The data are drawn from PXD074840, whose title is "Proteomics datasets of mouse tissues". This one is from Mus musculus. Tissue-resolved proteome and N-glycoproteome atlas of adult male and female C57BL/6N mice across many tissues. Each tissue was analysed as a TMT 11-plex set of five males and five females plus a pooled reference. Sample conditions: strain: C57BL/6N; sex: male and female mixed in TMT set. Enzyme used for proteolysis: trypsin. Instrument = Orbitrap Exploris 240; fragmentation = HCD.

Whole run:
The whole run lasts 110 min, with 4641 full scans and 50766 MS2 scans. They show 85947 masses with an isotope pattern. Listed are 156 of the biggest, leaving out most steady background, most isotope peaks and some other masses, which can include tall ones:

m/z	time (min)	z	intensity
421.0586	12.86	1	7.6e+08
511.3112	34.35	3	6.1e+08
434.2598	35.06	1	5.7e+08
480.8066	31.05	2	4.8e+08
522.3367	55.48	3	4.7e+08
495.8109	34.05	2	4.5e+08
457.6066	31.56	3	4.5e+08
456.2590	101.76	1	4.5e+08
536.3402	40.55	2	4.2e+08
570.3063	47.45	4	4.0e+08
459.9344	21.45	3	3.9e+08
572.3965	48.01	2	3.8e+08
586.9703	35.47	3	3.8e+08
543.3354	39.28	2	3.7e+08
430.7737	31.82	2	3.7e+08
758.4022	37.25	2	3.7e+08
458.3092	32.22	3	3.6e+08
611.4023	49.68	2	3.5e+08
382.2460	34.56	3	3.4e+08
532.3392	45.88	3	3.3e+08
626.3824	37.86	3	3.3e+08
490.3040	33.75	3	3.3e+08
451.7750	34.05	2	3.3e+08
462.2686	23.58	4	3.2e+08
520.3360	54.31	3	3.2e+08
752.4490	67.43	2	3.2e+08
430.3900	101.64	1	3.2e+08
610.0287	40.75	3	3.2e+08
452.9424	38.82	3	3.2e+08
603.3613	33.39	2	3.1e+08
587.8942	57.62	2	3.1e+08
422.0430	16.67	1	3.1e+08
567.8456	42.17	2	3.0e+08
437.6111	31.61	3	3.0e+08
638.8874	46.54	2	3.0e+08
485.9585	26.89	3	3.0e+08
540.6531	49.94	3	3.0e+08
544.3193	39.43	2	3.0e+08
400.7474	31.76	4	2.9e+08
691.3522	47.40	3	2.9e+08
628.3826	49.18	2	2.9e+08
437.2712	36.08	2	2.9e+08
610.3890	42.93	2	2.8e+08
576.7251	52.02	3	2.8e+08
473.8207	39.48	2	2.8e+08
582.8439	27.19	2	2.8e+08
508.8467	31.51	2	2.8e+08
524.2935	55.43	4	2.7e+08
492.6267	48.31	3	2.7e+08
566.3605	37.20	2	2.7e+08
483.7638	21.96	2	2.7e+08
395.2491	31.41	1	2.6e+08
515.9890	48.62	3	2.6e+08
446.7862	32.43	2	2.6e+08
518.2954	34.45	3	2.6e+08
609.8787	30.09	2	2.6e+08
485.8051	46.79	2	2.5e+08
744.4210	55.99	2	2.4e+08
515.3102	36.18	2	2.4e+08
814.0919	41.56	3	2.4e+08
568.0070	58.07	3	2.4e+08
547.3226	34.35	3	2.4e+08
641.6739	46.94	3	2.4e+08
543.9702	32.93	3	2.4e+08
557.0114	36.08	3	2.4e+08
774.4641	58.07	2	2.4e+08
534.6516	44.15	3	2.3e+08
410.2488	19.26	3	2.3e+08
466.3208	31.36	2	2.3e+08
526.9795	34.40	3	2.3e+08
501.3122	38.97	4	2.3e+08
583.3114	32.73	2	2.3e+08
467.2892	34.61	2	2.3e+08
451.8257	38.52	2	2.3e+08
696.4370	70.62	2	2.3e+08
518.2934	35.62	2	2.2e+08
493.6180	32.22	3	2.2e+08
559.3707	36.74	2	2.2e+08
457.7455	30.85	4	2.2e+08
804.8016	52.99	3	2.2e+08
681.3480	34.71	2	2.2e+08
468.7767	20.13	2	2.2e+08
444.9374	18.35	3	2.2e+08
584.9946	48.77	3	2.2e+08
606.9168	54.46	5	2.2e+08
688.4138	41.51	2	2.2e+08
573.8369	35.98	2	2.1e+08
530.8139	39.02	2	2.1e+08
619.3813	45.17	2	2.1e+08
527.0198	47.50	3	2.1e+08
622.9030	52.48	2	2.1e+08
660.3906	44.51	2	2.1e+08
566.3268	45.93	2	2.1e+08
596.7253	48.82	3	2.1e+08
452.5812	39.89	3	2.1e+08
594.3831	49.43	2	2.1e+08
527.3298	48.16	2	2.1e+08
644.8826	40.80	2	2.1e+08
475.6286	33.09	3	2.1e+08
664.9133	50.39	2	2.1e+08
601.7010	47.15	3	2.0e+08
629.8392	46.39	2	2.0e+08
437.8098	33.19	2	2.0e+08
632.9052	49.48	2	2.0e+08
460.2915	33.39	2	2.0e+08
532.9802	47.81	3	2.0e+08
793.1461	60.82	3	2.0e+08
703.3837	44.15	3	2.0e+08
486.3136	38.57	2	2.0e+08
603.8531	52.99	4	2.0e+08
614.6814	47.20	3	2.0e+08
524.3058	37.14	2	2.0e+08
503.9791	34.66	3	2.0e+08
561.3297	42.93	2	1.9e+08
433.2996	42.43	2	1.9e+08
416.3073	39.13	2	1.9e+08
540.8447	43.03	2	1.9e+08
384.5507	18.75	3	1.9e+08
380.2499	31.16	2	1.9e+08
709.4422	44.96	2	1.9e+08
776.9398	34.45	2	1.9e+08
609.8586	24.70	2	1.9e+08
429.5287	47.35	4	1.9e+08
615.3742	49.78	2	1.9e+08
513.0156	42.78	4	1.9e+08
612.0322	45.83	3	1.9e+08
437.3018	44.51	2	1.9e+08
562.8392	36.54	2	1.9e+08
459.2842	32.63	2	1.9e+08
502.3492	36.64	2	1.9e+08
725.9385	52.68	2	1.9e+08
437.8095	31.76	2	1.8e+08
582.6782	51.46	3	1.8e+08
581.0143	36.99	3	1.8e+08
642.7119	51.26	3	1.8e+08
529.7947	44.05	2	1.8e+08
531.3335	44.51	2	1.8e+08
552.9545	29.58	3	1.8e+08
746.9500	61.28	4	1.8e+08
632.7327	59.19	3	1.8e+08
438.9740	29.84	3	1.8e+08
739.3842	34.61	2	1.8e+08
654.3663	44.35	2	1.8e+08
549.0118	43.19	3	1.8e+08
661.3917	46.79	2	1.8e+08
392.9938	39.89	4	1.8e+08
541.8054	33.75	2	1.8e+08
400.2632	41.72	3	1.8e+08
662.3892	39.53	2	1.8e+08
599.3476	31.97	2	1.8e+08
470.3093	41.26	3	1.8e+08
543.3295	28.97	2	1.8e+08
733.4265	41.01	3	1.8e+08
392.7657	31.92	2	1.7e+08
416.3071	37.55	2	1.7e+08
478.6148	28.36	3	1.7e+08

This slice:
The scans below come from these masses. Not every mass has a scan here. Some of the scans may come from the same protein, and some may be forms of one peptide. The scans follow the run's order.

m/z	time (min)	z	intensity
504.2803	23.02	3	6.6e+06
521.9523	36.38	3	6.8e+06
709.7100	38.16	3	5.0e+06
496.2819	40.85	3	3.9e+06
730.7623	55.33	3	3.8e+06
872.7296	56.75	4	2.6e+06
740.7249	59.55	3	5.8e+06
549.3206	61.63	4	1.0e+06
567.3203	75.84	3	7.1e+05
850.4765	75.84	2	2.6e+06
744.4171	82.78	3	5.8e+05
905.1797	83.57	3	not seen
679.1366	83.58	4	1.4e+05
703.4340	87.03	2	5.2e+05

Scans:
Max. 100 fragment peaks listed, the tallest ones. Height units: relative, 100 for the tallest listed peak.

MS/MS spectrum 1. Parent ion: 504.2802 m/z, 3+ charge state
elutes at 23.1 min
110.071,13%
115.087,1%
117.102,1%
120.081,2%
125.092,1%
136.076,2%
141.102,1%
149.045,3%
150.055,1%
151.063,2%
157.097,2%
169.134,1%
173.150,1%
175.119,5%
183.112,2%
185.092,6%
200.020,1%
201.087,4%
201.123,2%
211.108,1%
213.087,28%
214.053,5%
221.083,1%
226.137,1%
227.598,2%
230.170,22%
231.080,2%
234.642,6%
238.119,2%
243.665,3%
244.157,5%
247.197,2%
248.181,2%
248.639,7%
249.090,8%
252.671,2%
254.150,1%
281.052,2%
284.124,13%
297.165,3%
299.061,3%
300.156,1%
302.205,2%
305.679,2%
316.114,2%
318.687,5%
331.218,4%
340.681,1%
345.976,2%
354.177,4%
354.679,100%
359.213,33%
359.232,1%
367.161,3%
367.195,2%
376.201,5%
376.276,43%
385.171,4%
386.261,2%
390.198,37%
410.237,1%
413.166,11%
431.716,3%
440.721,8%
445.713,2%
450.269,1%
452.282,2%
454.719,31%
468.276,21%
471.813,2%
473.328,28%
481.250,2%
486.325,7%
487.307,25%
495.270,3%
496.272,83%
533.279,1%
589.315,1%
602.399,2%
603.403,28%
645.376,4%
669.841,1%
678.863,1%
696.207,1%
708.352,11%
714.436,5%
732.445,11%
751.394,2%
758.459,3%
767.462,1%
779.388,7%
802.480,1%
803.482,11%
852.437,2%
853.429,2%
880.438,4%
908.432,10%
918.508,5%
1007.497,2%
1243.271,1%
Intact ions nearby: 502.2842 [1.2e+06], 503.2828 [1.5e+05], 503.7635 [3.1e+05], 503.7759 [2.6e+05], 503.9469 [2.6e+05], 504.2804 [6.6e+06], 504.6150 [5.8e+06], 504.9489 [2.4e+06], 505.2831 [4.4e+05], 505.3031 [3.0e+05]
Peak labels:
376.276,y1
252.671,y2++
603.403,y3
302.205,y3++
732.445,y4
803.482,y5
918.508,y6
359.213,b1
496.272,b2
248.639,b2++
297.165,b3++
708.352,b4
354.679,b4++
779.388,b5
390.198,b5++
908.432,b6
454.719,b6++
1007.497,b7
486.325,y2-H2O
487.307,y2-NH3
244.157,y2-NH3++
714.436,y4-H2O
445.713,b6-H2O++
331.218,a1
468.276,a2
751.394,a5
880.438,a6
185.092,int(PD-CO)
201.087,int(AE)
213.087,int(PD)
284.124,int(PDA)
300.156,int(AEV)
316.114,int(DAE)
413.166,int(PDAE)
110.071,Imm-H
230.170,intact tag
Candidates:
#1 (tmt)-EHPDAEVQK(tmt) (0.99)

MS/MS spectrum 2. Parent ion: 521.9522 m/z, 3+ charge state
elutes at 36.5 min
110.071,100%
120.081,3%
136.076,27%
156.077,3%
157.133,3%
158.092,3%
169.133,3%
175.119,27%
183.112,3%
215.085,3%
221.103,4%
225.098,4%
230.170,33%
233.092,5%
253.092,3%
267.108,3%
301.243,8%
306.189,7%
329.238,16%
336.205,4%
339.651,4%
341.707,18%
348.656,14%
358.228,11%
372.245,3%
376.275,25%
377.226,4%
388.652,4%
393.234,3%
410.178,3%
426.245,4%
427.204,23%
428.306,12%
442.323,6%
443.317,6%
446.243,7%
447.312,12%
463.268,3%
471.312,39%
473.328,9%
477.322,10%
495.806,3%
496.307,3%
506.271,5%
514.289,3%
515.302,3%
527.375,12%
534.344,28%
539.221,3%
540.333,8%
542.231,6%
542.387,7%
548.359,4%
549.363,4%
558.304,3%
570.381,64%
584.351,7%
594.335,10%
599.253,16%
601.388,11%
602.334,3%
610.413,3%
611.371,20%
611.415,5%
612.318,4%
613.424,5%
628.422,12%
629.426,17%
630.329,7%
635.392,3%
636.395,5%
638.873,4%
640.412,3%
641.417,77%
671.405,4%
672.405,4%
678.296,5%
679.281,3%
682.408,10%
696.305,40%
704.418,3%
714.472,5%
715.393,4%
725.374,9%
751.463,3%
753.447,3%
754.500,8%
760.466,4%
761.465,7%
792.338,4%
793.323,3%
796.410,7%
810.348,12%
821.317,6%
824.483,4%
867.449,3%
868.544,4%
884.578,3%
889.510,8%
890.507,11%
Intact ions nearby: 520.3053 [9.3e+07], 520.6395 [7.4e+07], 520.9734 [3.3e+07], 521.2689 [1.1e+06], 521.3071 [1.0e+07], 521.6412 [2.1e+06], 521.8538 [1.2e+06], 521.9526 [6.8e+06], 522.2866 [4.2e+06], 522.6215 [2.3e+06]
Peak labels:
175.119,y1
427.204,y3
542.231,y4
599.253,y5
696.305,y6
348.656,y6++
810.348,y7
358.228,b2
471.312,b3
570.381,b4
641.417,b5
754.500,b6
868.544,b7
158.092,y1-NH3
410.178,y3-NH3
678.296,y6-H2O
679.281,y6-NH3
339.651,y6-H2O++
792.338,y7-H2O
793.323,y7-NH3
630.329,y12-H2O++
443.317,a3
542.387,a4
613.424,a5
225.098,int(DH-CO)
253.092,int(DH)
110.071,Imm-H
230.170,intact tag
Candidates:
#1 (tmt)-GALVAINPGDHDR (0.99)

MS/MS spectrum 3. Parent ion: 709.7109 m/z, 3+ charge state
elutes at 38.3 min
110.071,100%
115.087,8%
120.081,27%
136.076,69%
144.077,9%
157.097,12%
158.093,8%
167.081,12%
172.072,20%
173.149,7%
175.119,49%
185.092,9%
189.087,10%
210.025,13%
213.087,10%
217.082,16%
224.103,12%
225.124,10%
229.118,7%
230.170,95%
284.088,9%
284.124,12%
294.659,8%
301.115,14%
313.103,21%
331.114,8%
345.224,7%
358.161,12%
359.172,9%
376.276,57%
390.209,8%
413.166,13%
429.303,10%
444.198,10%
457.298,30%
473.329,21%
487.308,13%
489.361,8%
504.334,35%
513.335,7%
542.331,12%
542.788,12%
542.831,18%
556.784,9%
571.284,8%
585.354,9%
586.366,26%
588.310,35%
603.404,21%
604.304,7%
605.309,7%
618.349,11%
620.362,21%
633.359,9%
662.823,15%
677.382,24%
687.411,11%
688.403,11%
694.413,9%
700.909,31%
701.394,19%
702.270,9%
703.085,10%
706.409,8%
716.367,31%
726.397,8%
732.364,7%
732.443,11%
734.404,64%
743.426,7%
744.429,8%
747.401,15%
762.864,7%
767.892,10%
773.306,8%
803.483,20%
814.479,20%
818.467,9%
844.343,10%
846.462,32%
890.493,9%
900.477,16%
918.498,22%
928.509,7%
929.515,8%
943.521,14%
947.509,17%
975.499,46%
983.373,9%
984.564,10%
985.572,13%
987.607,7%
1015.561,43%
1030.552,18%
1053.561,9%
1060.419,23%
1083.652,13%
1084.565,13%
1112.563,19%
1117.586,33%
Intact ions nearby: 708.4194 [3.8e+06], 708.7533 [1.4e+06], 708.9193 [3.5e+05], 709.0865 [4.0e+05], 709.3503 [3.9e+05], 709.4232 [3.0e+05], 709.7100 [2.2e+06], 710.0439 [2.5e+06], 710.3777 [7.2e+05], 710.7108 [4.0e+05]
Relative to scan 1, this peptide measures about 616.29 Da heavier. Recurring here: scan 1's y1, y3, y4 and y5. Moved by the same mass, divided by the ion's charge: that scan's b1 to 975.499 (b6 here), b2 to 1112.563 (b7 here), b2++ to 556.784 (b7++ here), b3++ to 605.309 (b8++ here), b4++ to 662.823 (b9++ here).
Peak labels:
376.276,y1
504.334,y2
603.404,y3
732.443,y4
803.483,y5
1015.561,y7
358.161,b3
846.462,b5
975.499,b6
1112.563,b7
556.784,b7++
605.309,b8++
662.823,b9++
762.864,b11++
487.308,y2-NH3
225.124,b2-H2O
818.467,a5
947.509,a6
1084.565,a7
284.124,int(PDA)
413.166,int(PDAE)
618.349,int(MK(tmt)E)
110.071,Imm-H
230.170,intact tag
Candidates:
#1 (ac)-SLDMK(tmt)EHPDAEVQK(tmt) (0.99)

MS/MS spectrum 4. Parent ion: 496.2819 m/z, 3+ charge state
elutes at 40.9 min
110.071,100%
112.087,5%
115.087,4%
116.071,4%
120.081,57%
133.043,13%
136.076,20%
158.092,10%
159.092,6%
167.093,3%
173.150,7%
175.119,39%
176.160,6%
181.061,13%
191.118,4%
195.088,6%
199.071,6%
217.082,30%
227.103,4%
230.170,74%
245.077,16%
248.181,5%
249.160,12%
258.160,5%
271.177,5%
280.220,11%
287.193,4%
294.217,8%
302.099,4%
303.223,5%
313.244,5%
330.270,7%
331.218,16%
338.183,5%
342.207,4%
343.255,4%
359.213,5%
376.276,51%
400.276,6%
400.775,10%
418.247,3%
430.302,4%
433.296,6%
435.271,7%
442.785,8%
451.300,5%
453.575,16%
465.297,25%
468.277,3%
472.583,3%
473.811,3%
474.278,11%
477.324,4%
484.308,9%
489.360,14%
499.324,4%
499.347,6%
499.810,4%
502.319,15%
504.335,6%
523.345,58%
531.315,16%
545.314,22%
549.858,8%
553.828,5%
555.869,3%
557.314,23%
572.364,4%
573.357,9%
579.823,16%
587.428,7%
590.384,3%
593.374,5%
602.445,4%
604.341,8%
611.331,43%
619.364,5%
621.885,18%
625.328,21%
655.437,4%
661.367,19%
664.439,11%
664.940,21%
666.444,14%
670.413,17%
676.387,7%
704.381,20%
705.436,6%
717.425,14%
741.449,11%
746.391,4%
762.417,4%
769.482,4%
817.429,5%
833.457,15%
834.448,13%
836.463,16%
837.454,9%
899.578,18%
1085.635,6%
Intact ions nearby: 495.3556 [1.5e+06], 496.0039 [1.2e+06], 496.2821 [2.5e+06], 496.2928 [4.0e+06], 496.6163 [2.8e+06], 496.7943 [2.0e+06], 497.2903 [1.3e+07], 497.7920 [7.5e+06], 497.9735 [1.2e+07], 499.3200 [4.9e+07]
Peak labels: nothing assigned
Candidates: no confident match

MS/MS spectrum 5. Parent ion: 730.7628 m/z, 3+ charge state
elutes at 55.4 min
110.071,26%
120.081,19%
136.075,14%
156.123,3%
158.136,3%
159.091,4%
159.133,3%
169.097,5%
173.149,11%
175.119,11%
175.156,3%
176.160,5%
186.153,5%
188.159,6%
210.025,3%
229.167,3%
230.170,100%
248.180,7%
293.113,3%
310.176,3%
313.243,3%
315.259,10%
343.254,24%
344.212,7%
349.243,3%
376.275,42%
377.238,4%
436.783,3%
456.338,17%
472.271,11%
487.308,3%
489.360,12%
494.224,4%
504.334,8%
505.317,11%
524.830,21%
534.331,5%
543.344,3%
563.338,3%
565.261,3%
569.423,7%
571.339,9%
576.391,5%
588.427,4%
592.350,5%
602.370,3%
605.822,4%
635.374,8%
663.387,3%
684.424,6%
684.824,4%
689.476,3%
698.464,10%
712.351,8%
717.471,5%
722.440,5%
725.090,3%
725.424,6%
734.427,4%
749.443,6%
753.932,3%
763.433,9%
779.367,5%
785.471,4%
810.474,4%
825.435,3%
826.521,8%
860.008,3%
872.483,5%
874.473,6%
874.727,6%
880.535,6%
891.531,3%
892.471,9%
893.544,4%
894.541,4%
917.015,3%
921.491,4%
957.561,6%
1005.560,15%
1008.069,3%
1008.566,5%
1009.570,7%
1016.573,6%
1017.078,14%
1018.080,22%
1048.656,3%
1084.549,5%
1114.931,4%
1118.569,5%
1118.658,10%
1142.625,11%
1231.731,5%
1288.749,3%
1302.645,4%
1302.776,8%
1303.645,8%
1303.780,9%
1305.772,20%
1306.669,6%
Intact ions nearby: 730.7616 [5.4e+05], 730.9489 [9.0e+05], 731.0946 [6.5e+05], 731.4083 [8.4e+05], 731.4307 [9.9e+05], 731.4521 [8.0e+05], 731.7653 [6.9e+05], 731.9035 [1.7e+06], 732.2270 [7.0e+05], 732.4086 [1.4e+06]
Peak labels:
376.275,y1
505.317,y2
1048.656,y4
524.830,y4++
753.932,y8++
810.474,y9++
860.008,y10++
344.212,b1
472.271,b2
571.339,b3
684.424,b4
785.471,b5
1142.625,b8
487.308,y2-H2O
543.344,a3
725.090,parent-NH3+++
159.091,Imm-W
230.170,intact tag
725.424,parent-NH3+++ isotope
Candidates:
#1 (tmt)-NQVLTLEDWK(tmt)EK(tmt) (0.99)

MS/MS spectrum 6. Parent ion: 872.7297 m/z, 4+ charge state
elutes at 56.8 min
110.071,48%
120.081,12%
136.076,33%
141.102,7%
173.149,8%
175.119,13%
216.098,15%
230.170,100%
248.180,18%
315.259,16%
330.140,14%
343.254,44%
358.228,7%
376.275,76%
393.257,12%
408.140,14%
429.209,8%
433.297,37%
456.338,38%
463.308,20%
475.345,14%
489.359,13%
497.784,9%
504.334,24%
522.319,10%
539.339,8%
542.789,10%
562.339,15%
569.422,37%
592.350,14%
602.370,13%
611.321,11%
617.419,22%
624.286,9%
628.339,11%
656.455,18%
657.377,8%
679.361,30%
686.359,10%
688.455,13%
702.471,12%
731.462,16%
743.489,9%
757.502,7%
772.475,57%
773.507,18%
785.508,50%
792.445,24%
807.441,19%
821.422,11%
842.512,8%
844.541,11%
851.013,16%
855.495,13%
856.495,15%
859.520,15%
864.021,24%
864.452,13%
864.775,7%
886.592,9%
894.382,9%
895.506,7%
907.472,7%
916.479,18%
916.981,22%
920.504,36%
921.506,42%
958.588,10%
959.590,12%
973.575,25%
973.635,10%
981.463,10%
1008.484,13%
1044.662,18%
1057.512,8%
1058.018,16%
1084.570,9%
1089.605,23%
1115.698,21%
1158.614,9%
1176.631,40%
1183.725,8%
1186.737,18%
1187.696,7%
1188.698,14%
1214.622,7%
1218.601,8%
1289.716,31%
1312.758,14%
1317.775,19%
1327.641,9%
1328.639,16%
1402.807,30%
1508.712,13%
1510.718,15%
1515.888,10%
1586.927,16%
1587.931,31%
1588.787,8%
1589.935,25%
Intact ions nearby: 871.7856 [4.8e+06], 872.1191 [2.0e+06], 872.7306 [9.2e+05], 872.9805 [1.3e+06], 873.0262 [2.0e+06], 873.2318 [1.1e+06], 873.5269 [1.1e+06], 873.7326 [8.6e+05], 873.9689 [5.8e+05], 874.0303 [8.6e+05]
Peak labels:
376.275,y1
489.359,y2
617.419,y3
688.455,y4
785.508,y5
393.257,y5++
343.254,b1
981.463,b6
624.286,b8++
916.479,b11++
611.321,b11+++
686.359,b13+++
821.422,b16+++
907.472,b11-H2O++
315.259,a1
110.071,Imm-H
136.076,Imm-Y
230.170,intact tag
916.981,b11++ isotope
Candidates:
#1 (tmt)-LC(cam)YNSNHENLK(tmt)PQYLEQLPAQLK(tmt) (0.99)

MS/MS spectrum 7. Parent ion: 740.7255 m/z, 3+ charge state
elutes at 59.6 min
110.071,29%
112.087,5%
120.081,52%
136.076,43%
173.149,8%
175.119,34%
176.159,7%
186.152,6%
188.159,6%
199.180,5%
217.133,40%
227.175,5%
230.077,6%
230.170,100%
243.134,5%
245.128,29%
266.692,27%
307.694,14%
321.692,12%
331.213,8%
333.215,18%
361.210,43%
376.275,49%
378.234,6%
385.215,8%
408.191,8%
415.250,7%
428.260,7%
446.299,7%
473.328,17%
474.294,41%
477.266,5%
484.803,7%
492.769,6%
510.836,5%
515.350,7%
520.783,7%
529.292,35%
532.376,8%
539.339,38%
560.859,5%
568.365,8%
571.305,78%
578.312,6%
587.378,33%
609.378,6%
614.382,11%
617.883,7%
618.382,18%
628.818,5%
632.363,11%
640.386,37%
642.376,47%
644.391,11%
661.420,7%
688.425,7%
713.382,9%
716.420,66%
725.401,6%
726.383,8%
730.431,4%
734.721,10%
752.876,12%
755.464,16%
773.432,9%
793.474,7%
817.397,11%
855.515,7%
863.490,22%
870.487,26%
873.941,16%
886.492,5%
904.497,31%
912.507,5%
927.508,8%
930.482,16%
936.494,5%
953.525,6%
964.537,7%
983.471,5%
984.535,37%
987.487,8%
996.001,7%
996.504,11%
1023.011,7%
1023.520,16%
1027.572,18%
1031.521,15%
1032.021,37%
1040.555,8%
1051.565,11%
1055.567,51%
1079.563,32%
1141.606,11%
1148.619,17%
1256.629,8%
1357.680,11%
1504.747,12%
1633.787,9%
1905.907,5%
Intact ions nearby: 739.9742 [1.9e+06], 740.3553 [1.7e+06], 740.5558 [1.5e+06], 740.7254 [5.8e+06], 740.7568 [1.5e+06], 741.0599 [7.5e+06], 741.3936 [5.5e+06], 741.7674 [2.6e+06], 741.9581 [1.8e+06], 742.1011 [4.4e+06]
Peak labels:
175.119,y1
532.376,y2
266.692,y2++
661.420,y3
331.213,y3++
953.525,y5
477.266,y5++
1040.555,y6
520.783,y6++
1141.606,y7
571.305,y7++
1256.629,y8
628.818,y8++
1357.680,y9
1504.747,y10
752.876,y10++
1633.787,y11
817.397,y11++
873.941,y12++
930.482,y13++
361.210,b1
474.294,b2
587.378,b3
716.420,b4
863.490,b5
964.537,b6
1079.563,b7
1023.520,b13++
515.350,y2-NH3
644.391,y3-NH3
773.432,y4-NH3
936.494,y5-NH3
333.215,a1
446.299,a2
688.425,a4
1051.565,a7
734.721,parent-H2O+++
199.180,int(LL-CO)
227.175,int(LL)
243.134,int(LE)
112.087,Imm-R-NH3
120.081,Imm-F
136.076,Imm-Y
230.170,intact tag
Candidates:
#1 (tmt)-MLLEFTDTSYEEK(tmt)R (0.99)

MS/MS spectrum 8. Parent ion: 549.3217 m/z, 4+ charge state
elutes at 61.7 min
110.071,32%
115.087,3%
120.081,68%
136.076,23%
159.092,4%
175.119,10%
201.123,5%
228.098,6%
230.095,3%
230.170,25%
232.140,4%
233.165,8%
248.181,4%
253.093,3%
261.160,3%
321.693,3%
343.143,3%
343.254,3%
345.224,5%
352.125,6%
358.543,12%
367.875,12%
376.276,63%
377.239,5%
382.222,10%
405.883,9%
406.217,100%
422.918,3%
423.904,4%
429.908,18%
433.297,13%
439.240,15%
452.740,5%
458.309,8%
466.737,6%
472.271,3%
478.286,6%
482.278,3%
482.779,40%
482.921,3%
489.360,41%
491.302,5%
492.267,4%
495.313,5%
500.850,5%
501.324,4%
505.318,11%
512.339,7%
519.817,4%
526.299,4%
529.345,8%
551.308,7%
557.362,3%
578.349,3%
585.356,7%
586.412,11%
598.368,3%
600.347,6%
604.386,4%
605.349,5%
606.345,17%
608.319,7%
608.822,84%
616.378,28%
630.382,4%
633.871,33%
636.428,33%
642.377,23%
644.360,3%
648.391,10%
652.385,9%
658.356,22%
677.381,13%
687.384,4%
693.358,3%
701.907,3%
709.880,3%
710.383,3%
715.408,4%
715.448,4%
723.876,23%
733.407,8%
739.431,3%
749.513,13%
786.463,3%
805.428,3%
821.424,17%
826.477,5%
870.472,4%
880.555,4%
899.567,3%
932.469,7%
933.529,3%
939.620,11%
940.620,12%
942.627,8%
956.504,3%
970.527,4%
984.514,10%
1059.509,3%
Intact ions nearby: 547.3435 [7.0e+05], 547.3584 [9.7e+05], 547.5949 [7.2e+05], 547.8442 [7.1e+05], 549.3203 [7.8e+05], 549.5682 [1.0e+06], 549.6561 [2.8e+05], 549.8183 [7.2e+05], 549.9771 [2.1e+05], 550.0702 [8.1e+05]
Peak labels:
376.276,y1
505.318,y2
652.385,y3
491.302,b4++
519.817,b5++
633.871,b7++
422.918,b7+++
715.408,b8++
110.071,Imm-H
120.081,Imm-F
136.076,Imm-Y
159.092,Imm-W
230.170,intact tag
Candidates:
#1 (tmt)-HK(tmt)AWGLDYLFEK(tmt) (0.99)

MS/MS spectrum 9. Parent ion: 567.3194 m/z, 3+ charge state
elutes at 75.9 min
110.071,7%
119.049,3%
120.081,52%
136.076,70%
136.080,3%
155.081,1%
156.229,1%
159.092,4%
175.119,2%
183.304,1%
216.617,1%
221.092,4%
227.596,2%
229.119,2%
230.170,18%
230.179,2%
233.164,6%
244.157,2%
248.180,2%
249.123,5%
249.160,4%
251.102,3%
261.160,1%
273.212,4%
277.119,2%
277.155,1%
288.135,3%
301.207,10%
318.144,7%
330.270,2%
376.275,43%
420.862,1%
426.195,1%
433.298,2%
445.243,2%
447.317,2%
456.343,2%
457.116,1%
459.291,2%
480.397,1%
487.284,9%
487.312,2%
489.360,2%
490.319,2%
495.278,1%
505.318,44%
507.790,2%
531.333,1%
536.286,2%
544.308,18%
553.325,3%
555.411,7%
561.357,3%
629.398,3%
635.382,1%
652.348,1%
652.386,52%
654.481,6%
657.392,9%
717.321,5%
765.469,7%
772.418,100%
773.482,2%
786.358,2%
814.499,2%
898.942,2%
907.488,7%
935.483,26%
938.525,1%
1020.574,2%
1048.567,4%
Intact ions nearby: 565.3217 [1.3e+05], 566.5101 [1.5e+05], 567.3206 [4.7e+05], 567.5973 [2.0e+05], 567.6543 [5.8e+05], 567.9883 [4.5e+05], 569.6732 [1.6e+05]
Compared with scan 8, this peptide measures about 494.32 Da lighter. Shared peaks include that scan's y1, y2 and y3.
Peak labels:
376.275,y1
505.318,y2
652.386,y3
765.469,y4
301.207,b1
487.284,b2
544.308,b3
657.392,b4
772.418,b5
935.483,b6
1048.567,b7
487.312,y2-H2O
244.157,y2-H2O++
273.212,a1
459.291,a2
629.398,a4
907.488,a6
1020.574,a7
229.119,int(LD)
233.164,int(LF-CO)
249.123,int(FE-CO)
249.160,int(YL-CO)
261.160,int(LF)
277.119,int(FE)
277.155,int(YL)
120.081,Imm-F
136.076,Imm-Y
159.092,Imm-W
230.170,intact tag
Candidates:
#1 (tmt)-AWGLDYLFEK(tmt) (0.99)

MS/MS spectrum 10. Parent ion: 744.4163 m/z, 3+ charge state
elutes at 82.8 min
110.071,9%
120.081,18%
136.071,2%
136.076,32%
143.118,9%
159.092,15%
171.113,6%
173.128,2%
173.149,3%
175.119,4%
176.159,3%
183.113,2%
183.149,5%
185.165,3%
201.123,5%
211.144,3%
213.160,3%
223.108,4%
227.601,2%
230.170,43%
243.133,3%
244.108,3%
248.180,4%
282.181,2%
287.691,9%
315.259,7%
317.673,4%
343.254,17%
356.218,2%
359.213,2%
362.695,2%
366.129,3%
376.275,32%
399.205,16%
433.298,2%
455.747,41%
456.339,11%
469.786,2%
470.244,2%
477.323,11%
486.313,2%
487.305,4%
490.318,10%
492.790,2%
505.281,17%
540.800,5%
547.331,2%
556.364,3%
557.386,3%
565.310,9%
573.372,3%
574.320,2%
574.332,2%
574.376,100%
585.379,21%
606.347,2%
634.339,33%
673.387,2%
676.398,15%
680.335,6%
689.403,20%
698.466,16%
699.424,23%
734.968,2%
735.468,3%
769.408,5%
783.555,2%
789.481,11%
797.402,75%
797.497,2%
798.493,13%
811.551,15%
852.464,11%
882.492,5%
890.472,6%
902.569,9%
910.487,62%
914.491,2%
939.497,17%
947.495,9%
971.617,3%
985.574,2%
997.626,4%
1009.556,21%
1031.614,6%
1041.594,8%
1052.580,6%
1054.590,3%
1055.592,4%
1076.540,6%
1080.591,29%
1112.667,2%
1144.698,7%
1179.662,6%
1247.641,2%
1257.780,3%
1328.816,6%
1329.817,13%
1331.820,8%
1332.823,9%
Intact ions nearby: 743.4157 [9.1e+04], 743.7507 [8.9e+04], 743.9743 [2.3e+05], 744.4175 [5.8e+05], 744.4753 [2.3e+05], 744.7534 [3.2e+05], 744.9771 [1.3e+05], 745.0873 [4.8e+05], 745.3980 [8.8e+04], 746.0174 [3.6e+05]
Peak labels:
376.275,y1
477.323,y2
574.376,y3
287.691,y3++
689.403,y4
852.464,y5
939.497,y6
1052.580,y7
359.213,b1
634.339,b3
797.402,b4
910.487,b5
1009.556,b6
1080.591,b7
1179.662,b8
556.364,y3-H2O
606.347,a3
769.408,a4
882.492,a5
143.118,int(VA-CO)
171.113,int(VA)
173.128,int(LS-CO)
183.113,int(LS-H2O)
185.165,int(LV-CO)
201.123,int(LS)
213.160,int(LV)
366.129,int(SYD)
120.081,Imm-F
136.076,Imm-Y
230.170,intact tag
Candidates:
#1 (tmt)-EFQYLVAVLSYDPTK(tmt) (0.99)

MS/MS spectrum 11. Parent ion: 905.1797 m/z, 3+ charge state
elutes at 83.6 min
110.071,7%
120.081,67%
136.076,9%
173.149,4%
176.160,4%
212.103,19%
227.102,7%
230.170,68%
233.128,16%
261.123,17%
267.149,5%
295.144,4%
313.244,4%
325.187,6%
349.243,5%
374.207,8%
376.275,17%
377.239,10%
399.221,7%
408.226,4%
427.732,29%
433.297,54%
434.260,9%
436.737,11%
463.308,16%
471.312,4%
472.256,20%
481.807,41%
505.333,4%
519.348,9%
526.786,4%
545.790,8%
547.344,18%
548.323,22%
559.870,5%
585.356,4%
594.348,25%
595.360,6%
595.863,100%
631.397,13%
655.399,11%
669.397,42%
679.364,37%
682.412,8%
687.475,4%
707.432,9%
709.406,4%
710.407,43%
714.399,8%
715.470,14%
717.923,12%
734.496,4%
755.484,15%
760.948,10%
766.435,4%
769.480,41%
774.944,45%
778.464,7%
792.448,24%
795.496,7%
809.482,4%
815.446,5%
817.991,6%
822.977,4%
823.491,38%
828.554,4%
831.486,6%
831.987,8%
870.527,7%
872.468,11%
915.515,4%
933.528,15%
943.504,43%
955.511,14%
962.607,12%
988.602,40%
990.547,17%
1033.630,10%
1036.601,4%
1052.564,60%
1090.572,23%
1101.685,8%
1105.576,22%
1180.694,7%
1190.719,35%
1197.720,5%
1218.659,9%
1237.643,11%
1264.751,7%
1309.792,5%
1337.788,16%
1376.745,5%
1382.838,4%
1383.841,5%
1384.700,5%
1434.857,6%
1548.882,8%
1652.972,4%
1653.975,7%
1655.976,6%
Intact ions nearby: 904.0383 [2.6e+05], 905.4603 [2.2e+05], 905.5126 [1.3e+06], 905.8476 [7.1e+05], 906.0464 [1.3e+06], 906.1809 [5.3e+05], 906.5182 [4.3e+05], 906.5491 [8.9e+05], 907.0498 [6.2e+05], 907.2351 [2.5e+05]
Peak labels:
376.275,y1
433.297,y2
548.323,y3
679.364,y4
792.448,y5
955.511,y6
1052.564,y7
526.786,y7++
1376.745,y10
377.239,b1
734.496,b2
962.607,b4
481.807,b4++
1190.719,b6
595.863,b6++
1337.788,b7
669.397,b7++
717.923,b8++
1548.882,b9
774.944,b9++
831.486,b10++
709.406,b8-NH3++
766.435,b9-NH3++
822.977,b10-NH3++
349.243,a1
1309.792,a7
212.103,int(PN)
233.128,int(PY-CO)
261.123,int(PY)
325.187,int(PNL)
374.207,int(LPY)
472.256,int(FPNL)
120.081,Imm-F
136.076,Imm-Y
230.170,intact tag
831.987,b10++ isotope
Candidates:
#1 (tmt)-FK(tmt)LDLDFPNLPYLMDGK(tmt) (0.99)

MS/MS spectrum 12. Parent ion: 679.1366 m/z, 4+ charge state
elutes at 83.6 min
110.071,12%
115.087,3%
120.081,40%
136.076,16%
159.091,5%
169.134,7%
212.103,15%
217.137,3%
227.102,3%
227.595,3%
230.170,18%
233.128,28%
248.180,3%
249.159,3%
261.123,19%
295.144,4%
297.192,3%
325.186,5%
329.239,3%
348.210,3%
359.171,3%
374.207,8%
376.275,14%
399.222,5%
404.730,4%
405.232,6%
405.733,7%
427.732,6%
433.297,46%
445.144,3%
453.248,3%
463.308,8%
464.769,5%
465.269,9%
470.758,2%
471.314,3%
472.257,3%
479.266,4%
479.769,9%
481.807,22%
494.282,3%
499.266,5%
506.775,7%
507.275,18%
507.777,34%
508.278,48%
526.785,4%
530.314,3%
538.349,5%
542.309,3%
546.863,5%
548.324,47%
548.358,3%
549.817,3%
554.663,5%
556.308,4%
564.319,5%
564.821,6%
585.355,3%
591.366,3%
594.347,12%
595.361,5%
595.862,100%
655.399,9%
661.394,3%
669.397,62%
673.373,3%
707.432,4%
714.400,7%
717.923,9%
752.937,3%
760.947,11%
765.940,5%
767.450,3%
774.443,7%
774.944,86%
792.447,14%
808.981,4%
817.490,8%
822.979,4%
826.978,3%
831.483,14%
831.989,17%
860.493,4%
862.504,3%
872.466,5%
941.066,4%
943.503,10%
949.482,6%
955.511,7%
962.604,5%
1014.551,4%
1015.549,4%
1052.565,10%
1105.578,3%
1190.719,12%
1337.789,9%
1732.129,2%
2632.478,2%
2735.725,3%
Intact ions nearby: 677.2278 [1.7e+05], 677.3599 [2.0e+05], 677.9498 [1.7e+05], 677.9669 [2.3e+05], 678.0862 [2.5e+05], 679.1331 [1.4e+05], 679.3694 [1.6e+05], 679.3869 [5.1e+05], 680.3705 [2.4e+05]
The same neutral mass as scan 11, at another charge and at about the same time. Shared peaks include that scan's b10++, y1, y2, y3, y5, y6, y7 and y7++.
Peak labels:
376.275,y1
433.297,y2
548.324,y3
792.447,y5
955.511,y6
1052.565,y7
526.785,y7++
962.604,b4
481.807,b4++
538.349,b5++
1190.719,b6
595.862,b6++
1337.789,b7
669.397,b7++
717.923,b8++
774.944,b9++
831.483,b10++
530.314,y3-H2O
774.443,y5-H2O
765.940,b9-H2O++
822.979,b10-NH3++
212.103,int(PN)
233.128,int(PY-CO)
261.123,int(PY)
325.186,int(PNL)
359.171,int(FPN)
374.207,int(LPY)
472.257,int(FPNL)
120.081,Imm-F
136.076,Imm-Y
230.170,intact tag
831.989,b10++ isotope
Candidates:
#1 (tmt)-FK(tmt)LDLDFPNLPYLMDGK(tmt) (0.99)

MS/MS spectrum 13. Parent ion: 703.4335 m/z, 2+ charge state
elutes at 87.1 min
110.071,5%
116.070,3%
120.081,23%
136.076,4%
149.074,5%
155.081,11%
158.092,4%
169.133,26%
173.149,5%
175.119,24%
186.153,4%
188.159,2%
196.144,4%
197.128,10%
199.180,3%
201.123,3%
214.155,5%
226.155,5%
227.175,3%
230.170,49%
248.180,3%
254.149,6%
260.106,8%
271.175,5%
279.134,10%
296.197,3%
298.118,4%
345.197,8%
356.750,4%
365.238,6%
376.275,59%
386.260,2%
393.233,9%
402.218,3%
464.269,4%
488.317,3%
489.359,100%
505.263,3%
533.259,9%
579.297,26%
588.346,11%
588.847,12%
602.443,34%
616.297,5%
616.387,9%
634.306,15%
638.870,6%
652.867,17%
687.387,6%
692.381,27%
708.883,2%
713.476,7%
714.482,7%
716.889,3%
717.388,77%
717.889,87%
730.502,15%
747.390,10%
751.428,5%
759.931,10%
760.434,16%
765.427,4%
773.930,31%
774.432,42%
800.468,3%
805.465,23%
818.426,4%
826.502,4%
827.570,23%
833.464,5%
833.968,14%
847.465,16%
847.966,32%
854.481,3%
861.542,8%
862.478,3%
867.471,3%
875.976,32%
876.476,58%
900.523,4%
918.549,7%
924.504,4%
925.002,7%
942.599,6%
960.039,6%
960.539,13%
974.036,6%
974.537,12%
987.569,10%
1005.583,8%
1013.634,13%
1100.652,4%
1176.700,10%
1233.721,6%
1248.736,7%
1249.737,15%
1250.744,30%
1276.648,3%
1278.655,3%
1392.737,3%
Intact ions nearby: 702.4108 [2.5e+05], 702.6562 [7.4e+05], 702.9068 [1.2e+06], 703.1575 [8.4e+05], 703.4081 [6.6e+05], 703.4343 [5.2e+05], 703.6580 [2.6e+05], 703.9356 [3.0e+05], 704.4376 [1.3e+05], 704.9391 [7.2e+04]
Peak labels:
175.119,y1
488.317,y4
714.482,y6
827.570,y7
942.599,y8
1013.634,y9
393.233,b1
464.269,b2
579.297,b3
692.381,b4
805.465,b5
918.549,b6
1005.583,b7
158.092,y1-NH3
271.175,y2-NH3
987.569,b7-H2O
1100.652,b8-H2O
365.238,a1
136.076,Imm-Y
230.170,intact tag
Candidates:
#1 (tmt)-YADIILSLLR (0.99)

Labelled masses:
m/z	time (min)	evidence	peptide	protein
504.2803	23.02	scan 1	(tmt)-EHPDAEVQK(tmt)	Tpmt
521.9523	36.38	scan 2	(tmt)-GALVAINPGDHDR	Tpmt
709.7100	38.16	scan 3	(ac)-SLDMK(tmt)EHPDAEVQK(tmt)	Tpmt
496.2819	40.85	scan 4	not assigned	-
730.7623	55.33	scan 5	(tmt)-NQVLTLEDWK(tmt)EK(tmt)	Tpmt
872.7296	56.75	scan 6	(tmt)-LC(cam)YNSNHENLK(tmt)PQYLEQLPAQLK(tmt)	Gstm5
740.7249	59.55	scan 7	(tmt)-MLLEFTDTSYEEK(tmt)R	Gstm5
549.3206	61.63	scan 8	(tmt)-HK(tmt)AWGLDYLFEK(tmt)	Tpmt
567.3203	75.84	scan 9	(tmt)-AWGLDYLFEK(tmt)	Tpmt
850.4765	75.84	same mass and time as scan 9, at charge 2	(tmt)-AWGLDYLFEK(tmt)	Tpmt
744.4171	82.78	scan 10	(tmt)-EFQYLVAVLSYDPTK(tmt)	Tpmt
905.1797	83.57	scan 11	(tmt)-FK(tmt)LDLDFPNLPYLMDGK(tmt)	Gstm5
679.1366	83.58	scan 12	(tmt)-FK(tmt)LDLDFPNLPYLMDGK(tmt)	Gstm5
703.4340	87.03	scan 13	(tmt)-YADIILSLLR	Tpmt

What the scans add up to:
- Scans 1, 2, 3, 5, 8, 9, 10 and 13: 8 peptides of Thiopurine S-methyltransferase (Tpmt, O55060). These scans cover residues 2-27, 148-170, 172-186 and 222-233 of its 240 residues.
- Scans 6, 7, 11 and 12: 3 peptides of Glutathione S-transferase Mu 5 (Gstm5, P48774). These scans cover residues 22-35, 54-70 and 117-139 of its 224 residues.